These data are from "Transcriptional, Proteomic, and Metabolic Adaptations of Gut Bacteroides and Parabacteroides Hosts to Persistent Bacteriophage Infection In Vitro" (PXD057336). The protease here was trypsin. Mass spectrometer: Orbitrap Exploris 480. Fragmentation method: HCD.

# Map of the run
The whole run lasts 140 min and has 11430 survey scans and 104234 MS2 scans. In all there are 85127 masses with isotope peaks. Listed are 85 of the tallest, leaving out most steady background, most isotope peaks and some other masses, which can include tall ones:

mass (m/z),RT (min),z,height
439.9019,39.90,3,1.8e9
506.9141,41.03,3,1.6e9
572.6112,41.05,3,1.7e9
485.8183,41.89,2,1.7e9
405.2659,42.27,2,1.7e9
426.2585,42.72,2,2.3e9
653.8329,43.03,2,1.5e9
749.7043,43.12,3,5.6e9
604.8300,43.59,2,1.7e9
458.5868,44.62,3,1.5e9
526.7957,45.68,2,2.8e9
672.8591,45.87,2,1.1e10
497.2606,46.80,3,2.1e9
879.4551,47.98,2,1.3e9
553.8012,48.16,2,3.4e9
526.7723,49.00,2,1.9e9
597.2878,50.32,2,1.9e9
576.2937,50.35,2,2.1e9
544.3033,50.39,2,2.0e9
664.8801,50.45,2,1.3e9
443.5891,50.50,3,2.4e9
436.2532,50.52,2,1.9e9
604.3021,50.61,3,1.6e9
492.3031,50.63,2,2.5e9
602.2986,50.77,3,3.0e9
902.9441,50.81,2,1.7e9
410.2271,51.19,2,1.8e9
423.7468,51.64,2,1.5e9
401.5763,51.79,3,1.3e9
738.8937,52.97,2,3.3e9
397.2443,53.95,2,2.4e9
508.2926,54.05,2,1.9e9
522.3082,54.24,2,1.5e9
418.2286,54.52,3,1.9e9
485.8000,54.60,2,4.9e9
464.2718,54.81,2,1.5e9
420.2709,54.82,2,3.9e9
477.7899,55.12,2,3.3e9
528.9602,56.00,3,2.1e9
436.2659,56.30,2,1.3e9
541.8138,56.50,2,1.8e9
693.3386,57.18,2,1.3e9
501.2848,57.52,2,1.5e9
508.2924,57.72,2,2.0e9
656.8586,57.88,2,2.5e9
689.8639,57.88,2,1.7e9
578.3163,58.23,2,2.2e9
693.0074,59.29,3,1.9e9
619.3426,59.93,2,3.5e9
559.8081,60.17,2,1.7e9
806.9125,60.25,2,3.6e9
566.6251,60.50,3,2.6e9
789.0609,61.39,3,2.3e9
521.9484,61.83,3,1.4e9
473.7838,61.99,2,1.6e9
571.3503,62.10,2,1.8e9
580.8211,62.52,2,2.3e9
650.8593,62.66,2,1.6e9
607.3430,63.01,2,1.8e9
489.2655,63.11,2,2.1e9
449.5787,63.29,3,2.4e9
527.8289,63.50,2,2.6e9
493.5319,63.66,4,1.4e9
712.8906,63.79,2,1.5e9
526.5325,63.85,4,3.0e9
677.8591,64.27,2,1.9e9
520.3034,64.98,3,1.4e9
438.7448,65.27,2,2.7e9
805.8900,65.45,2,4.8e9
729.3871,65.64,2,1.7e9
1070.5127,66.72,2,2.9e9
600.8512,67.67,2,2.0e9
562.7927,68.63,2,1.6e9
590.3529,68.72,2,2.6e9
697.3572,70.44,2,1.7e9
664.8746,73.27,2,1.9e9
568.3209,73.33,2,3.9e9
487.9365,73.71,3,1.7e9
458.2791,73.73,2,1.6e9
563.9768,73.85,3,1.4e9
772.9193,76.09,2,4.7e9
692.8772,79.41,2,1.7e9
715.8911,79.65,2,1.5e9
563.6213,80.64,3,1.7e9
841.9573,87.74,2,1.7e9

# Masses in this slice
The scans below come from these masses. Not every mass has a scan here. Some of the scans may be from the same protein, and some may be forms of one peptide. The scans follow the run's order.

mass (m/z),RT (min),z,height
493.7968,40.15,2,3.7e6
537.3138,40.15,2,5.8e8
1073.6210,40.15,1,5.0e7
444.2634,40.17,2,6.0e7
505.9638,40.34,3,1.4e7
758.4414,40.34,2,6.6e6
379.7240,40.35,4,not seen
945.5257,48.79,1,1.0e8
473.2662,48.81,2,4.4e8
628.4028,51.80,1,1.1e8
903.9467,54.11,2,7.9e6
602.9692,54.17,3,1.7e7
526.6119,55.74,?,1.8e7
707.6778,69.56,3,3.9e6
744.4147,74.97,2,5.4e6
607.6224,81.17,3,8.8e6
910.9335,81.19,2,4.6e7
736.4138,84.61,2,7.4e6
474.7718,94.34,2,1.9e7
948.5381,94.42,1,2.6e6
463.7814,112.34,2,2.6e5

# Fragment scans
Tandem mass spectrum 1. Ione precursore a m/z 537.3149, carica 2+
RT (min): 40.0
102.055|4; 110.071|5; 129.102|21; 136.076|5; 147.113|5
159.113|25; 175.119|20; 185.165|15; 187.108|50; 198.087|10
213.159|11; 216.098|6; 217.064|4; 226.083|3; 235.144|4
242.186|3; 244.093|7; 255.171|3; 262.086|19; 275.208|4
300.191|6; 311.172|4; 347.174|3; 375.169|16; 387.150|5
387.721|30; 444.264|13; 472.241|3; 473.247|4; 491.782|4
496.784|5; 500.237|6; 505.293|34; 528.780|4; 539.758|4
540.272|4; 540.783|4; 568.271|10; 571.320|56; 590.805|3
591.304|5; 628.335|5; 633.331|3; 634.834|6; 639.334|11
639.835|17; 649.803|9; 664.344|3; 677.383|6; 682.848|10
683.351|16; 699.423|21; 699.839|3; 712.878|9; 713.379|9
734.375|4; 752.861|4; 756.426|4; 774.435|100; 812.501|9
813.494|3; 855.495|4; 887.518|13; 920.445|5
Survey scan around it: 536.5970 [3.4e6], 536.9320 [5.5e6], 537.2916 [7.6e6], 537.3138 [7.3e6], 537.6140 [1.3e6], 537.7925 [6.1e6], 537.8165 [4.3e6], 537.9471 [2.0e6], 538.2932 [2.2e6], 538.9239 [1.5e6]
Peptide candidates:
- SVIPSSDIKK | 0.99
From: Large ribosomal subunit protein uL14 (rplN, A0A139L2W5, Bacteroides intestinalis)
Fragment annotation:
147.113,y1
275.208,y2
677.383,y6
774.435,y7
387.721,y7++
887.518,y8
444.264,y8++
187.108,b2
300.191,b3
129.102,y1-H2O
756.426,y7-H2O
159.113,a2
387.150,int(PSSD)
500.237,int(PSSDI)
628.335,int(PSSDIK)

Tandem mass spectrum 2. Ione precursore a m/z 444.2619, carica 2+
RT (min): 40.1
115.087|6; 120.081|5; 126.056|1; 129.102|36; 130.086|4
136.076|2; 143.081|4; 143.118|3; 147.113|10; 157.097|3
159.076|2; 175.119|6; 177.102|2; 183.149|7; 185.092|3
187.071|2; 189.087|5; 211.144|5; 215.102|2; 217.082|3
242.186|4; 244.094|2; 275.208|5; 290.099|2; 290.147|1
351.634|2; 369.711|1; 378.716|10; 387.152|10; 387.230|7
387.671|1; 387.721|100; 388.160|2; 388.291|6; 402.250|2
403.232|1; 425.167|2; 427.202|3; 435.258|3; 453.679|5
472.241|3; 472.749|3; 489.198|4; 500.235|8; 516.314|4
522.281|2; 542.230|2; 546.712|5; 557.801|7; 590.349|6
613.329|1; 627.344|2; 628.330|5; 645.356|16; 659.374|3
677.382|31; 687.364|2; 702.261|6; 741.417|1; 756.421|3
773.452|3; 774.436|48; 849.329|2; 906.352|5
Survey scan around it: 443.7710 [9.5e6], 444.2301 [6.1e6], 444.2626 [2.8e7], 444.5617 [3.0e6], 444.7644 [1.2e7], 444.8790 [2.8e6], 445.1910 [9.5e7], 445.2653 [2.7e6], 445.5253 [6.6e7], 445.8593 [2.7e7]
Against scan 1, this peptide measures about 186.11 Da lighter. The two peak together, so the shorter may have broken off the longer in the ion source. Shared peaks include scan 1's y1, y2, y6, y7 and y7++.
Peptide candidates:
- IPSSDIKK | 0.99
From: Large ribosomal subunit protein uL14 (rplN, A0A139L2W5, Bacteroides intestinalis)
Fragment annotation:
147.113,y1
275.208,y2
388.291,y3
590.349,y5
677.382,y6
774.436,y7
387.721,y7++
211.144,b2
500.235,b5
741.417,b7
129.102,y1-H2O
130.086,y1-NH3
659.374,y6-H2O
756.421,y7-H2O
378.716,y7-H2O++
183.149,a2
472.241,a5
435.258,parent-H2O++
157.097,int(PS-CO)
185.092,int(PS)
242.186,int(IK)
290.099,int(SSD)
387.152,int(PSSD)
628.330,int(PSSDIK)

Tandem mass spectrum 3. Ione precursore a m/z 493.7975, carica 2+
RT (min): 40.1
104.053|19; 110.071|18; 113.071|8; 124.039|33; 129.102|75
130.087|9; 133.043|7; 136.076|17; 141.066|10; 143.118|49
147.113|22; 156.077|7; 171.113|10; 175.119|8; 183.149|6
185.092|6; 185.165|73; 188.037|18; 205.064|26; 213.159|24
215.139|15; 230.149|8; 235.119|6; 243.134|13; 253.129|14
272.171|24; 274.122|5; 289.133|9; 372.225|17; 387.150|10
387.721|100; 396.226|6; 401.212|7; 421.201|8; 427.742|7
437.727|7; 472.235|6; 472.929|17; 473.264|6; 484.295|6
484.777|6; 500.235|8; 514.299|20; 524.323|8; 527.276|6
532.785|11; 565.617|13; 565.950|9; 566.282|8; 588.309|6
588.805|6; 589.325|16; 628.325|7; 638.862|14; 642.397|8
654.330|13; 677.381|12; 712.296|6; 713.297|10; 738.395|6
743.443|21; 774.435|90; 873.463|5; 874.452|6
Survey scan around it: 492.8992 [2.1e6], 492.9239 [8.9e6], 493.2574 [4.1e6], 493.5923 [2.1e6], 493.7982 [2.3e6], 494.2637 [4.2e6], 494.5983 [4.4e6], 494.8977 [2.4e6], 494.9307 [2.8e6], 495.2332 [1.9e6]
Peptide candidates:
- VIPSSDIKK | 0.40
From: Large ribosomal subunit protein uL14 (rplN, A0A139L2W5, Bacteroides intestinalis), if the peptide is right
Fragment annotation:
147.113,y1
677.381,y6
774.435,y7
387.721,y7++
213.159,b2
129.102,y1-H2O
130.087,y1-NH3
185.165,a2
387.150,int(PSSD)
500.235,int(PSSDI)
628.325,int(PSSDIK)

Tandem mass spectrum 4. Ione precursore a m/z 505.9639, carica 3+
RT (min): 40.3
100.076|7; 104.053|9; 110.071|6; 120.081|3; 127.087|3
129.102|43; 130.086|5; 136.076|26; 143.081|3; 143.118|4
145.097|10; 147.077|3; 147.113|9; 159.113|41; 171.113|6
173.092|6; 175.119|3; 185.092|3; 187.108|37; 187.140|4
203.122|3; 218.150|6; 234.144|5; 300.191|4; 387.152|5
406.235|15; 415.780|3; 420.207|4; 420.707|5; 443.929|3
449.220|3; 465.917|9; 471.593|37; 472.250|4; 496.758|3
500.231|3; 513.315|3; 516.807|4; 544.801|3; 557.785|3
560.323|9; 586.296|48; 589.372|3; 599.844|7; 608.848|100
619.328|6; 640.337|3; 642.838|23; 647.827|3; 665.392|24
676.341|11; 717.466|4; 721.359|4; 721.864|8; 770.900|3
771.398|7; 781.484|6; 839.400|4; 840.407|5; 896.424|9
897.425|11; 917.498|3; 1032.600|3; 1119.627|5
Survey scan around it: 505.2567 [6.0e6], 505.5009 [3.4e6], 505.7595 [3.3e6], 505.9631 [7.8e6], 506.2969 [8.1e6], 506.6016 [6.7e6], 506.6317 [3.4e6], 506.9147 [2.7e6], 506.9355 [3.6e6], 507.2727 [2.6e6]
Relative to scan 1, the neutral mass is about 442.25 Da heavier. Recurring here: scan 1's b2, b3 and y1. Shifted by that mass, divided by the ion's charge: that scan's y2 to 717.466 (y7 here), y6 to 1119.627 (y11 here), y7++ to 608.848 (y12++ here), y8++ to 665.392 (y13++ here).
Peptide candidates:
- SVIPSSDIKKGAVSK | 0.99
From: Large ribosomal subunit protein uL14 (rplN, A0A139L2W5, Bacteroides intestinalis)
Fragment annotation:
147.113,y1
234.144,y2
589.372,y6
717.466,y7
415.780,y8++
1032.600,y10
516.807,y10++
1119.627,y11
560.323,y11++
608.848,y12++
406.235,y12+++
665.392,y13++
443.929,y13+++
187.108,b2
300.191,b3
129.102,y1-H2O
130.086,y1-NH3
599.844,y12-H2O++
159.113,a2
387.152,int(PSSD)
500.231,int(PSSDI)
Apparently also in the isolation window: LGYGFSHTK, 2+, precursor 505.26. Ions: b2 171.113, y4 472.250, y6 676.341, y7 839.400, y8 896.424

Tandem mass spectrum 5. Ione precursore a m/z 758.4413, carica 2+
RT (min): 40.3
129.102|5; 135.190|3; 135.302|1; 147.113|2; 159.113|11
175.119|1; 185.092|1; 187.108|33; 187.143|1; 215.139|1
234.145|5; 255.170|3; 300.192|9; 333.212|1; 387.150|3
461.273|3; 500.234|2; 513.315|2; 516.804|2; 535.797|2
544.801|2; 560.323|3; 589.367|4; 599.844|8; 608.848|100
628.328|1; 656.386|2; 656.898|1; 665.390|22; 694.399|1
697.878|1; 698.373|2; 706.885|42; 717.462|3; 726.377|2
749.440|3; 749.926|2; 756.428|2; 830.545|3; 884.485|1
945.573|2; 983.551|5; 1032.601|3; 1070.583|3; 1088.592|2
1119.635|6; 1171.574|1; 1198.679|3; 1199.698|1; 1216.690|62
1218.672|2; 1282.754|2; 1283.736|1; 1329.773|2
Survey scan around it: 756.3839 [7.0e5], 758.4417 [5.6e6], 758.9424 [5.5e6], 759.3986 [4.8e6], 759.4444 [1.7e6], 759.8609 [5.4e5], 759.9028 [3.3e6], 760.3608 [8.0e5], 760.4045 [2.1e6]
The same neutral mass as scan 4, in a different charge state and at about the same time. Shared peaks include scan 4's y6, y7, y10, y10++, y11, y11++, y12++ and y13++.
Peptide candidates:
- SVIPSSDIKKGAVSK | 0.99
From: Large ribosomal subunit protein uL14 (rplN, A0A139L2W5, Bacteroides intestinalis)
Fragment annotation:
147.113,y1
234.145,y2
333.212,y3
461.273,y5
589.367,y6
717.462,y7
830.545,y8
945.573,y9
1032.601,y10
516.804,y10++
1119.635,y11
560.323,y11++
1216.690,y12
608.848,y12++
1329.773,y13
665.390,y13++
187.108,b2
300.192,b3
129.102,y1-H2O
1198.679,y12-H2O
599.844,y12-H2O++
656.386,y13-H2O++
159.113,a2
749.440,parent-H2O++
749.926,parent-NH3++
185.092,int(PS)
387.150,int(PSSD)
500.234,int(PSSDI)
628.328,int(PSSDIK)

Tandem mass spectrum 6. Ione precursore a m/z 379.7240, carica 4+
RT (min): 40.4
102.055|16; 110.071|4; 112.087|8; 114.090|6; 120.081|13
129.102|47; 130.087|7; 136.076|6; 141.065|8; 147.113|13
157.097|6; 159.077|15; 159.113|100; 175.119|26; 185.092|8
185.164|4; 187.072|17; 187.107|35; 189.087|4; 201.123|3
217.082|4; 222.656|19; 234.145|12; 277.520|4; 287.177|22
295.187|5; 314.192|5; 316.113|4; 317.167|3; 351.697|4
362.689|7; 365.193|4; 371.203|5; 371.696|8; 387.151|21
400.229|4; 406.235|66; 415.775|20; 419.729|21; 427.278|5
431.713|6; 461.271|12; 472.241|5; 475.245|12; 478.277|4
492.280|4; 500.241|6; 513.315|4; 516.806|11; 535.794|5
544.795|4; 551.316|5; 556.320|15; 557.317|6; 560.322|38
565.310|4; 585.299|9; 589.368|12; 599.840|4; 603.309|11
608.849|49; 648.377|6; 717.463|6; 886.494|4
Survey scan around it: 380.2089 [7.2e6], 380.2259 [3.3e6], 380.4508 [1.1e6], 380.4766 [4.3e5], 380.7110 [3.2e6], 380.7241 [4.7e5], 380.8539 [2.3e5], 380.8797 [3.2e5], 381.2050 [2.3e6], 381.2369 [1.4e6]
Same neutral mass as scan 5, at another charge and at about the same time. Recurring here: that scan's y1, y2, y5, y6, y7, y10++, y11++ and y12++.
Peptide candidates:
- SVIPSSDIKKGAVSK | 0.99
From: Large ribosomal subunit protein uL14 (rplN, A0A139L2W5, Bacteroides intestinalis)
Fragment annotation:
147.113,y1
234.145,y2
461.271,y5
589.368,y6
295.187,y6++
717.463,y7
415.775,y8++
277.520,y8+++
516.806,y10++
560.322,y11++
608.849,y12++
406.235,y12+++
187.107,b2
129.102,y1-H2O
130.087,y1-NH3
551.316,y11-H2O++
599.840,y12-H2O++
159.113,a2
157.097,int(PS-CO)
185.092,int(PS)
387.151,int(PSSD)

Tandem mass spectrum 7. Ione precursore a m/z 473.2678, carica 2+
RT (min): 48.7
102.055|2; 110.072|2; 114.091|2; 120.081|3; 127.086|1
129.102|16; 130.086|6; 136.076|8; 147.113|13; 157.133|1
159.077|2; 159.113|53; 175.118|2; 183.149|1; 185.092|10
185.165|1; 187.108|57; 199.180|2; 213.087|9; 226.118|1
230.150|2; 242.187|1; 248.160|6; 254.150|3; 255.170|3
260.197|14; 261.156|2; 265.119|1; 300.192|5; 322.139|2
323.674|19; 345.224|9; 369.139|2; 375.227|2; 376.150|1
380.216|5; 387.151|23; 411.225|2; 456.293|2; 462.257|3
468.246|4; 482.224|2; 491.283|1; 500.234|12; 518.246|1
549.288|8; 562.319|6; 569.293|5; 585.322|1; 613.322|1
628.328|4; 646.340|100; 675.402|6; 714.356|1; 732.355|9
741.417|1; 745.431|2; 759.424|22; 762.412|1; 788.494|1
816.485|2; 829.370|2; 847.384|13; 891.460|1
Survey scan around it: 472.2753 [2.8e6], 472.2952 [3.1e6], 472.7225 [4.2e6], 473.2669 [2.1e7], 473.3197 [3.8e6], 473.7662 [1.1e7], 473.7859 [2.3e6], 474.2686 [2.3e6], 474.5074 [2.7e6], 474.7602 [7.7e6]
Against scan 1, the neutral mass is about 128.09 Da lighter. The peaks in common include that scan's b2, b3 and y1. Shifted by that mass, divided by the ion's charge: that scan's y6 to 549.288 (y5 here), y7 to 646.340 (y6 here), y7++ to 323.674 (y6++ here), y8 to 759.424 (y7 here), y8++ to 380.216 (y7++ here).
Peptide candidates:
- SVIPSSDIK | 0.99
From: Large ribosomal subunit protein uL14 (rplN, A0A139L2W5, Bacteroides intestinalis)
Fragment annotation:
147.113,y1
260.197,y2
375.227,y3
462.257,y4
549.288,y5
646.340,y6
323.674,y6++
759.424,y7
380.216,y7++
187.108,b2
300.192,b3
129.102,y1-H2O
130.086,y1-NH3
242.187,y2-H2O
628.328,y6-H2O
741.417,y7-H2O
159.113,a2
185.092,int(PS)
387.151,int(PSSD)
500.234,int(PSSDI)

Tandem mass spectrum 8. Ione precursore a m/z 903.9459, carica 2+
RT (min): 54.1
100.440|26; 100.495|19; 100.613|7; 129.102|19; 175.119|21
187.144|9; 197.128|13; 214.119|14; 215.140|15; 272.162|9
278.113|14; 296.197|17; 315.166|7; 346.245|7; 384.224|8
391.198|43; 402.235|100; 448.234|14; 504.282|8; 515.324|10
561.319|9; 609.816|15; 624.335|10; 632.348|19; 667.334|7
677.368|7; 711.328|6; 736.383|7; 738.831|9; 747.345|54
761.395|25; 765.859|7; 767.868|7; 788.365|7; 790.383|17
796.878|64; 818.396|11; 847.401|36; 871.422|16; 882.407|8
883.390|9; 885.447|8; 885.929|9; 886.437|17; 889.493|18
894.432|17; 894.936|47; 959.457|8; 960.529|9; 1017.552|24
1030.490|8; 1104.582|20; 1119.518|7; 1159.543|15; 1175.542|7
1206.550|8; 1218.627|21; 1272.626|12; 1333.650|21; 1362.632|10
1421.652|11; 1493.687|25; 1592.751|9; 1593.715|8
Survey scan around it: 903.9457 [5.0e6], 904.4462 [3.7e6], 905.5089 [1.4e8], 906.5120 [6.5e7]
Peptide candidates:
- ITVC(cam)DNSGAKEALC(cam)IR | 0.75
- LTVC(cam)DNSGAKEALC(cam)IR | 0.25
From: Large ribosomal subunit protein uL14 (rplN, A0A139L2W5, Bacteroides intestinalis)
Fragment annotation for the leading candidate:
175.119,y1
448.234,y3
561.319,y4
632.348,y5
761.395,y6
889.493,y7
960.529,y8
1017.552,y9
1104.582,y10
1218.627,y11
609.816,y11++
1333.650,y12
667.334,y12++
1493.687,y13
747.345,y13++
1592.751,y14
796.878,y14++
847.401,y15++
215.140,b2
1175.542,b11
738.831,y13-NH3++
788.365,y14-NH3++
197.128,b2-H2O
296.197,b3-H2O
187.144,a2
894.936,parent-H2O++

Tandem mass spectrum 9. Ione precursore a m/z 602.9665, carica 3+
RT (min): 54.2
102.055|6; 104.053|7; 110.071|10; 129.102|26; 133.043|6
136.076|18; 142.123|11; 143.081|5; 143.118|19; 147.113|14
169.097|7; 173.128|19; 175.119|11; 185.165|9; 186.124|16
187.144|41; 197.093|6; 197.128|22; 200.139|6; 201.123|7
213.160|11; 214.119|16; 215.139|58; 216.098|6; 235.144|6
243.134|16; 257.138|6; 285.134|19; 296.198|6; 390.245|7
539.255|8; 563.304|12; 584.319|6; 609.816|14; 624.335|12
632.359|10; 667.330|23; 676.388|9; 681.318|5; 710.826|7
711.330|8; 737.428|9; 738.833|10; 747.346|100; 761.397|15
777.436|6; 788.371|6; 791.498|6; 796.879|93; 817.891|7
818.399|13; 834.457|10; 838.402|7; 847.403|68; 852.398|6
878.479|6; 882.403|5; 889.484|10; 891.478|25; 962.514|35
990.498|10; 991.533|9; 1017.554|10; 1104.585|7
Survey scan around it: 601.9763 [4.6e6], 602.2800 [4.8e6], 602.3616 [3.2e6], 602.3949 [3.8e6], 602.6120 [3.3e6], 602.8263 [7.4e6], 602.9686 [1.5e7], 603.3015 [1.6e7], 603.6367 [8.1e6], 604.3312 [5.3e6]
Peptide candidates:
- ITVC(cam)DNSGAKEALC(cam)IR | 0.75
- LTVC(cam)DNSGAKEALC(cam)IR | 0.25
From: Large ribosomal subunit protein uL14 (rplN, A0A139L2W5, Bacteroides intestinalis)
Fragment annotation for the leading candidate:
175.119,y1
632.359,y5
761.397,y6
889.484,y7
1017.554,y9
1104.585,y10
609.816,y11++
667.330,y12++
747.346,y13++
796.879,y14++
847.403,y15++
215.139,b2
738.833,y13-NH3++
788.371,y14-NH3++
838.402,y15-H2O++
197.128,b2-H2O
296.198,b3-H2O
187.144,a2
173.128,int(TV-CO)
200.139,int(AK)
201.123,int(TV)
216.098,int(SGA)
102.055,Imm-E
133.043,Imm-C(cam)
Apparently also in the isolation window: ELAGGTISSEIK, 2+, precursor 602.82. Ions: y1 147.113, b2 243.134, y5 563.304, y6 676.388, y7 777.436, y8 834.457, y9 891.478, y10 962.514

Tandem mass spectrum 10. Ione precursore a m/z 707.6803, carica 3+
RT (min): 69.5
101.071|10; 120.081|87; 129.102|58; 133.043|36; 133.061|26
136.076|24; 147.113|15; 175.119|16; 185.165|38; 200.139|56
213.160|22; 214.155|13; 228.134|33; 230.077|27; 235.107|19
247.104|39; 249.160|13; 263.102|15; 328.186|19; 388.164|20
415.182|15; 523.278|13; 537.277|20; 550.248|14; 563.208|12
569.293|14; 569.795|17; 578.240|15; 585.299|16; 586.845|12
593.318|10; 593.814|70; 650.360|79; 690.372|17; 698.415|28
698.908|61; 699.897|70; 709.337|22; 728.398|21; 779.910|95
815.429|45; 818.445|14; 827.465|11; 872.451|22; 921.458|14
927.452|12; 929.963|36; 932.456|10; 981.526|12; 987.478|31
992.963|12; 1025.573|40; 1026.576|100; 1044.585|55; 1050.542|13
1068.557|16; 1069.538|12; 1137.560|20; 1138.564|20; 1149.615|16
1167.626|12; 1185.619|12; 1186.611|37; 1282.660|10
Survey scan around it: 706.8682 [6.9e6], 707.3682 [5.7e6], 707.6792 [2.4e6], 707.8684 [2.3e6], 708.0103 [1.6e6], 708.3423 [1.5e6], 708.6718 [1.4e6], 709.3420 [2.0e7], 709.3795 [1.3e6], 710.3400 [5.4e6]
Peptide candidates:
- FDDNAC(cam)VLLNNAGEIRGSR | 0.90
From: Large ribosomal subunit protein uL14 (rplN, A0A139L2W5, Bacteroides intestinalis)
Fragment annotation:
175.119,y1
537.277,y10++
593.814,y11++
650.360,y12++
699.897,y13++
779.910,y14++
815.429,y15++
872.451,y16++
929.963,y17++
987.478,y18++
263.102,b2
563.208,b5
921.458,y17-NH3++
235.107,a2
120.081,Imm-F
133.043,Imm-C(cam)

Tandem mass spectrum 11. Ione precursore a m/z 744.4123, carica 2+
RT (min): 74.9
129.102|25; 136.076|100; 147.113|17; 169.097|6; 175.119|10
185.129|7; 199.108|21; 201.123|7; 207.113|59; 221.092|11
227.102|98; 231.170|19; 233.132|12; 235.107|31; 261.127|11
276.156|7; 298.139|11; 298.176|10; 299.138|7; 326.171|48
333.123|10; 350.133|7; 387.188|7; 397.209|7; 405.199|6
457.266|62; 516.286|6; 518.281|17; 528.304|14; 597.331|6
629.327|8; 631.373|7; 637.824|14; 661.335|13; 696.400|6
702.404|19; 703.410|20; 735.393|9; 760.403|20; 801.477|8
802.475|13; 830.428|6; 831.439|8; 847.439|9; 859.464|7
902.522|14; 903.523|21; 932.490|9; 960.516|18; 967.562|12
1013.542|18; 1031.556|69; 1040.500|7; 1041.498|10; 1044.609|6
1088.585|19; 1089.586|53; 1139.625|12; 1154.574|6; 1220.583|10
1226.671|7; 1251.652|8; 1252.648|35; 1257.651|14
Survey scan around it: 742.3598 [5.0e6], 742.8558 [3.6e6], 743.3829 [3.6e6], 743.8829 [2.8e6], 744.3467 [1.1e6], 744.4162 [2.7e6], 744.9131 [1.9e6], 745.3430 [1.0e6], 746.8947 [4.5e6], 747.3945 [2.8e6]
Peptide candidates:
- ATNM(ox)KVVSLAPEVL | 0.90
From: Large ribosomal subunit protein uL14 (rplN, A0A139L2W5, Bacteroides intestinalis)
Fragment annotation:
231.170,y2
457.266,y4
528.304,y5
661.335,b6
760.403,b7
847.439,b8
960.516,b9
1031.556,b10
516.286,b10++
1257.651,b12
629.327,b12++
696.400,b7-CH4SO
967.562,b10-CH4SO
1013.542,b10-H2O
298.139,int(APE)
326.171,int(PEV)
397.209,int(APEV)
Apparently also in the isolation window: AYYGETVAILEEK, 2+, precursor 743.37. Ions: y1 147.113, b2 235.107, y2 276.156, y3 405.199, y4 518.281, y6 702.404, y7 801.477, y8 902.522, y10 1088.585, y11 1251.652

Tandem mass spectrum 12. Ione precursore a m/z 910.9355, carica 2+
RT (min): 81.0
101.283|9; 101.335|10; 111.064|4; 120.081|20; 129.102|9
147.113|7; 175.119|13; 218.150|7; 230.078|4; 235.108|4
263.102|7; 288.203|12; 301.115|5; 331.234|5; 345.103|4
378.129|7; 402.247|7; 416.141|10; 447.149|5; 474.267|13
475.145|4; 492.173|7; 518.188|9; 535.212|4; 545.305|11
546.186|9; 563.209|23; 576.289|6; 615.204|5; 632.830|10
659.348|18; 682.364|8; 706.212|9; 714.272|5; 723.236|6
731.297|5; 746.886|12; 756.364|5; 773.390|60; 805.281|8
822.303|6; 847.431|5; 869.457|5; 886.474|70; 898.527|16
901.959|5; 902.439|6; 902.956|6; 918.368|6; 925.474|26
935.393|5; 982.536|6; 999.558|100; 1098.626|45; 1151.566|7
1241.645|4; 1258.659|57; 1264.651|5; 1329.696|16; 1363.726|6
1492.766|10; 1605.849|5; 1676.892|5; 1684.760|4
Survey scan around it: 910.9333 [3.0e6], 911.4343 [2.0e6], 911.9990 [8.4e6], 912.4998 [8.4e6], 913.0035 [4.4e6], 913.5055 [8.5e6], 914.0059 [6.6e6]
Against scan 10, this peptide measures about 300.16 Da lighter. The peaks in common include that scan's b2, b5 and y1.
Peptide candidates:
- FDDNAC(cam)VLLNNAGEIR | 0.99
From: Large ribosomal subunit protein uL14 (rplN, A0A139L2W5, Bacteroides intestinalis)
Fragment annotation:
175.119,y1
288.203,y2
474.267,y4
545.305,y5
659.348,y6
773.390,y7
886.474,y8
999.558,y9
1098.626,y10
1258.659,y11
1329.696,y12
263.102,b2
378.129,b3
492.173,b4
563.209,b5
723.236,b6
822.303,b7
935.393,b8
756.364,y7-NH3
982.536,y9-NH3
475.145,b4-NH3
546.186,b5-NH3
706.212,b6-NH3
805.281,b7-NH3
918.368,b8-NH3
235.108,a2
535.212,a5
230.078,int(DN)
301.115,int(DNA)
345.103,int(DDN)
416.141,int(DDNA)
120.081,Imm-F

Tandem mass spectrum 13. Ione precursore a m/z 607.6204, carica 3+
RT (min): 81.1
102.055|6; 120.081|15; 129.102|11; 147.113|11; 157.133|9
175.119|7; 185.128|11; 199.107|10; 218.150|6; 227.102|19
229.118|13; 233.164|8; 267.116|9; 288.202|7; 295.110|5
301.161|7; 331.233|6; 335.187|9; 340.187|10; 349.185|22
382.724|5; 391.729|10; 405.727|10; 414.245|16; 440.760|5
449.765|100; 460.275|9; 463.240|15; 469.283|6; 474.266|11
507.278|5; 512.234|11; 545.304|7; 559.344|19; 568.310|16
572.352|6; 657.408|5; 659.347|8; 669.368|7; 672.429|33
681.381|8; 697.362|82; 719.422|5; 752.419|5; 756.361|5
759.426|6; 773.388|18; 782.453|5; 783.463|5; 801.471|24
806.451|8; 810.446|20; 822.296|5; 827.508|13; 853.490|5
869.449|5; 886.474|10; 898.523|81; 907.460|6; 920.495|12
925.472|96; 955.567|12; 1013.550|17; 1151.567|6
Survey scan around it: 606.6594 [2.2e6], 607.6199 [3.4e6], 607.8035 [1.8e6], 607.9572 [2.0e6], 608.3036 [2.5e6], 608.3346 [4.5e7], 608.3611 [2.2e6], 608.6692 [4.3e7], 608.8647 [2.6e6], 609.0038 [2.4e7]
The same neutral mass as scan 12, in a different charge state and at about the same time. Recurring here: scan 12's y1, y2, y4, y5, y6, y7 and y8.
Peptide candidates:
- FDDNAC(cam)VLLNNAGEIR | 0.90
From: Large ribosomal subunit protein uL14 (rplN, A0A139L2W5, Bacteroides intestinalis)
Fragment annotation:
175.119,y1
288.202,y2
474.266,y4
545.304,y5
659.347,y6
773.388,y7
886.474,y8
756.361,y7-NH3
869.449,y8-NH3
102.055,Imm-E
120.081,Imm-F
Apparently also in the isolation window: SGRLPGELDPEIVELAK, 3+, precursor 608.33. Ions: y1 147.113, y2 218.150, b3 301.161, y3 331.233, b4 414.245, y4 460.275, y5 559.344, y6 672.429, b7 697.362, y7 801.471, b8 810.446, y8 898.523, b9 925.472, y9 1013.550, b11 1151.567

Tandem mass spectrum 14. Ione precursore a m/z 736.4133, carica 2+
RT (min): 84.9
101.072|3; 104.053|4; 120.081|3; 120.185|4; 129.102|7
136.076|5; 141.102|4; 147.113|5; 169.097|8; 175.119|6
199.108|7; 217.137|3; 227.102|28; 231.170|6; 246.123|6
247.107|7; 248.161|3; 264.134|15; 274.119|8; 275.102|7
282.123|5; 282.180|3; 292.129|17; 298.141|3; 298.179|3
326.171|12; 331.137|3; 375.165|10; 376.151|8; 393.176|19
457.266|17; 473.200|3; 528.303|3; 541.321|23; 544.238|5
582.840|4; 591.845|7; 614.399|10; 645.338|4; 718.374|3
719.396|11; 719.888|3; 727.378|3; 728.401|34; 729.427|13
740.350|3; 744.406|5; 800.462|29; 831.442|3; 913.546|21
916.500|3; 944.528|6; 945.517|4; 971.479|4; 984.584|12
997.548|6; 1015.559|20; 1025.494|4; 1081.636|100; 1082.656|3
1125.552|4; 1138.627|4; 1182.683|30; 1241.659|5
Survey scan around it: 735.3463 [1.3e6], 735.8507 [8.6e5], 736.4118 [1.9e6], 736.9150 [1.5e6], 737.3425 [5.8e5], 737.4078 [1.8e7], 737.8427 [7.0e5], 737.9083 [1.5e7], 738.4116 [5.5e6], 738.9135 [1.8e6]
Against scan 11, this peptide measures about 16.00 Da lighter. The peaks in common include scan 11's y2, y4 and y5. Moved by the same mass: scan 11's b6 to 645.338, b7 to 744.406, b8 to 831.442, b9 to 944.528, b10 to 1015.559.
Peptide candidates:
- ATNMKVVSLAPEVL | 0.90
From: Large ribosomal subunit protein uL14 (rplN, A0A139L2W5, Bacteroides intestinalis)
Fragment annotation:
231.170,y2
457.266,y4
528.303,y5
645.338,b6
744.406,b7
831.442,b8
944.528,b9
1015.559,b10
1241.659,b12
727.378,b7-NH3
997.548,b10-H2O
104.053,Imm-M
Apparently also in the isolation window: QYTPALADLNIVR, 2+, precursor 737.41. Ions: y1 175.119, b2 292.129, b3 393.176, y5 614.399, y6 729.427, y7 800.462, y8 913.546, y9 984.584, y10 1081.636, y11 1182.683

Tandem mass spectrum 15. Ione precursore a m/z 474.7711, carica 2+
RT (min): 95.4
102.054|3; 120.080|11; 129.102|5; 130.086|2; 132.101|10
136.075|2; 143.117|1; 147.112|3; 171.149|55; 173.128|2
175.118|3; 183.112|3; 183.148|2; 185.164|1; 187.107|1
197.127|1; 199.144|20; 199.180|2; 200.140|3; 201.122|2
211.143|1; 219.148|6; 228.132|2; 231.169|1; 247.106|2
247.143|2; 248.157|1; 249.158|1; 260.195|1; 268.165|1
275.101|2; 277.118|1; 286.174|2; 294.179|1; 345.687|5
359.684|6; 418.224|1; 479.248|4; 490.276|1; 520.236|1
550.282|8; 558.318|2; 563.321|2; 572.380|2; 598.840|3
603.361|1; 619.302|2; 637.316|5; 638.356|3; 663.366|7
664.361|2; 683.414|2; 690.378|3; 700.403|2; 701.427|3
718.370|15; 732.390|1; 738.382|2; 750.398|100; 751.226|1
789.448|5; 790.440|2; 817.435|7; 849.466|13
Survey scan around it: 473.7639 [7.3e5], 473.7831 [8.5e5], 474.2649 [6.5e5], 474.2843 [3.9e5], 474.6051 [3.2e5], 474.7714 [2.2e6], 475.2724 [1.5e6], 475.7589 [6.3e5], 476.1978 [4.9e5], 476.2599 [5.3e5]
Peptide candidates:
- VVSLAPEVL with a sodium ion in place of a proton (+21.982 Da) (unlocalised) | 0.90
From: Large ribosomal subunit protein uL14 (rplN, A0A139L2W5, Bacteroides intestinalis)
Fragment annotation:
132.101,y1
231.169,y2
479.248,y4
550.282,y5
663.366,y6
750.398,y7
849.466,y8
199.144,b2
286.174,b3
718.370,b7
817.435,b8
732.390,y7-H2O
268.165,b3-H2O
171.149,a2
690.378,a7
789.448,a8
173.128,int(SL-CO)
183.112,int(SL-H2O)
187.107,int(VS)
201.122,int(SL)

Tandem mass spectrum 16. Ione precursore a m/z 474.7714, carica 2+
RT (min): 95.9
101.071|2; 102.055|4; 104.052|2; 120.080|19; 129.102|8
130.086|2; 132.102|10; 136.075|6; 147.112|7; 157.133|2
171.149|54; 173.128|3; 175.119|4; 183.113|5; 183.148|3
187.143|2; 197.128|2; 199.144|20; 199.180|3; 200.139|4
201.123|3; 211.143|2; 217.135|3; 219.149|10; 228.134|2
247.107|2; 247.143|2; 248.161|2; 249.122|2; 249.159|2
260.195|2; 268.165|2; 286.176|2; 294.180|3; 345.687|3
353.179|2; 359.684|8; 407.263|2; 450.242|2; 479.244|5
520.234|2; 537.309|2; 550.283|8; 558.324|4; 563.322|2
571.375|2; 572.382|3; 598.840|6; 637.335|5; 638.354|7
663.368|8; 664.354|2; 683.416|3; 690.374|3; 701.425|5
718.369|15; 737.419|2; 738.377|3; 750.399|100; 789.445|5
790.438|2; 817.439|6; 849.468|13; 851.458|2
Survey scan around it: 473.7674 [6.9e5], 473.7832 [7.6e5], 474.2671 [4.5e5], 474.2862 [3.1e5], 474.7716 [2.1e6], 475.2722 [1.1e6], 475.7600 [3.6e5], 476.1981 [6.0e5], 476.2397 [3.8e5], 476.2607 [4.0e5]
Same precursor as scan 15 and at about the same time. Shared peaks include that scan's b7, b8, y1, y4, y5, y6, y7 and y8.
Peptide candidates:
- VVSLAPEVL with a sodium ion in place of a proton (+21.982 Da) (unlocalised) | 0.90
From: Large ribosomal subunit protein uL14 (rplN, A0A139L2W5, Bacteroides intestinalis)
Fragment annotation:
132.102,y1
479.244,y4
550.283,y5
663.368,y6
750.399,y7
849.468,y8
199.144,b2
286.176,b3
718.369,b7
817.439,b8
268.165,b3-H2O
171.149,a2
690.374,a7
789.445,a8
173.128,int(SL-CO)
183.113,int(SL-H2O)
201.123,int(SL)

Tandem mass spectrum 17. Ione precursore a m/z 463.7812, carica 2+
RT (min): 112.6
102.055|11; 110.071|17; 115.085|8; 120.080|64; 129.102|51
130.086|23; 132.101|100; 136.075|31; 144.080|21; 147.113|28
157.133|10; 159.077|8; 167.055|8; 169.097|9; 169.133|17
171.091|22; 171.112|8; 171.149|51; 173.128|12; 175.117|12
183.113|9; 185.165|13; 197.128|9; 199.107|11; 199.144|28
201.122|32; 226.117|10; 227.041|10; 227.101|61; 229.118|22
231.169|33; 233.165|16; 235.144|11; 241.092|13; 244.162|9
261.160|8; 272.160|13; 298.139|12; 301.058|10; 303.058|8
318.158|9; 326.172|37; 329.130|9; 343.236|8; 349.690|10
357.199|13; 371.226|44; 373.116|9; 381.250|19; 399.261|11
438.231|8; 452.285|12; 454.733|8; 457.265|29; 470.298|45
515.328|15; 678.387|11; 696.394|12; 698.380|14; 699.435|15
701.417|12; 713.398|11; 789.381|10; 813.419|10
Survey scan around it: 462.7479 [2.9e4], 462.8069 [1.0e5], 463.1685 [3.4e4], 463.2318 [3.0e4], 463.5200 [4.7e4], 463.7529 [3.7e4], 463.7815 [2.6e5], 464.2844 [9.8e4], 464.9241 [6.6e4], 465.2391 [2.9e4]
Relative to scan 15, the neutral mass is about 21.98 Da lighter. The peaks in common include that scan's b2, y1 and y2. Moved by the same mass: scan 15's b7 to 696.394, y4 to 457.265.
Peptide candidates:
- VVSLAPEVL | 0.99
From: Large ribosomal subunit protein uL14 (rplN, A0A139L2W5, Bacteroides intestinalis)
Fragment annotation:
132.101,y1
231.169,y2
457.265,y4
199.144,b2
399.261,b4
470.298,b5
696.394,b7
381.250,b4-H2O
452.285,b5-H2O
678.387,b7-H2O
171.149,a2
272.160,int(SLA)
298.139,int(APE)
326.172,int(PEV)
371.226,int(VSLA)
102.055,Imm-E

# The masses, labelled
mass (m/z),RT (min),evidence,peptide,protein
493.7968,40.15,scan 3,VIPSSDIKK (only a guess),"rplN, if the peptide is right"
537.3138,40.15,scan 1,SVIPSSDIKK,rplN
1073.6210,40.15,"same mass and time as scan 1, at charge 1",SVIPSSDIKK,rplN
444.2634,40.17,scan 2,IPSSDIKK,rplN
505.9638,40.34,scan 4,SVIPSSDIKKGAVSK,rplN
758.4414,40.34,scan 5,SVIPSSDIKKGAVSK,rplN
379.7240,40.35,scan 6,SVIPSSDIKKGAVSK,rplN
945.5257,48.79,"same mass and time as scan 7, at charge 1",SVIPSSDIK,rplN
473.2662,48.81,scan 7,SVIPSSDIK,rplN
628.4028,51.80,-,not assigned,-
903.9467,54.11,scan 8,ITVC(cam)DNSGAKEALC(cam)IR (I or L uncertain),rplN
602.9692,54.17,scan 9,ITVC(cam)DNSGAKEALC(cam)IR (I or L uncertain),rplN
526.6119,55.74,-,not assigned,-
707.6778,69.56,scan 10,FDDNAC(cam)VLLNNAGEIRGSR,rplN
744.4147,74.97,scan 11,ATNM(ox)KVVSLAPEVL,rplN
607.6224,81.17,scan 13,FDDNAC(cam)VLLNNAGEIR,rplN
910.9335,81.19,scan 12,FDDNAC(cam)VLLNNAGEIR,rplN
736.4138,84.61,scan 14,ATNMKVVSLAPEVL,rplN
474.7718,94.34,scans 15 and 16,"VVSLAPEVL, carrying a sodium ion in place of a proton (+21.982 Da) at an undetermined site",rplN
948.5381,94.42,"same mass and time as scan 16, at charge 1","VVSLAPEVL, carrying a sodium ion in place of a proton (+21.982 Da) at an undetermined site",rplN
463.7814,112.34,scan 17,VVSLAPEVL,rplN

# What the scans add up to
- Scans 1, 2, 4, 5, 6, 7, 8, 9, 10, 11, 12, 13, 14, 15, 16 and 17: 9 peptides of Large ribosomal subunit protein uL14 (rplN, A0A139L2W5, Bacteroides intestinalis). These scans cover residues 8-23, 45-59, 79-97 and 108-121 of its 121 residues. Scan 3 may belong here too.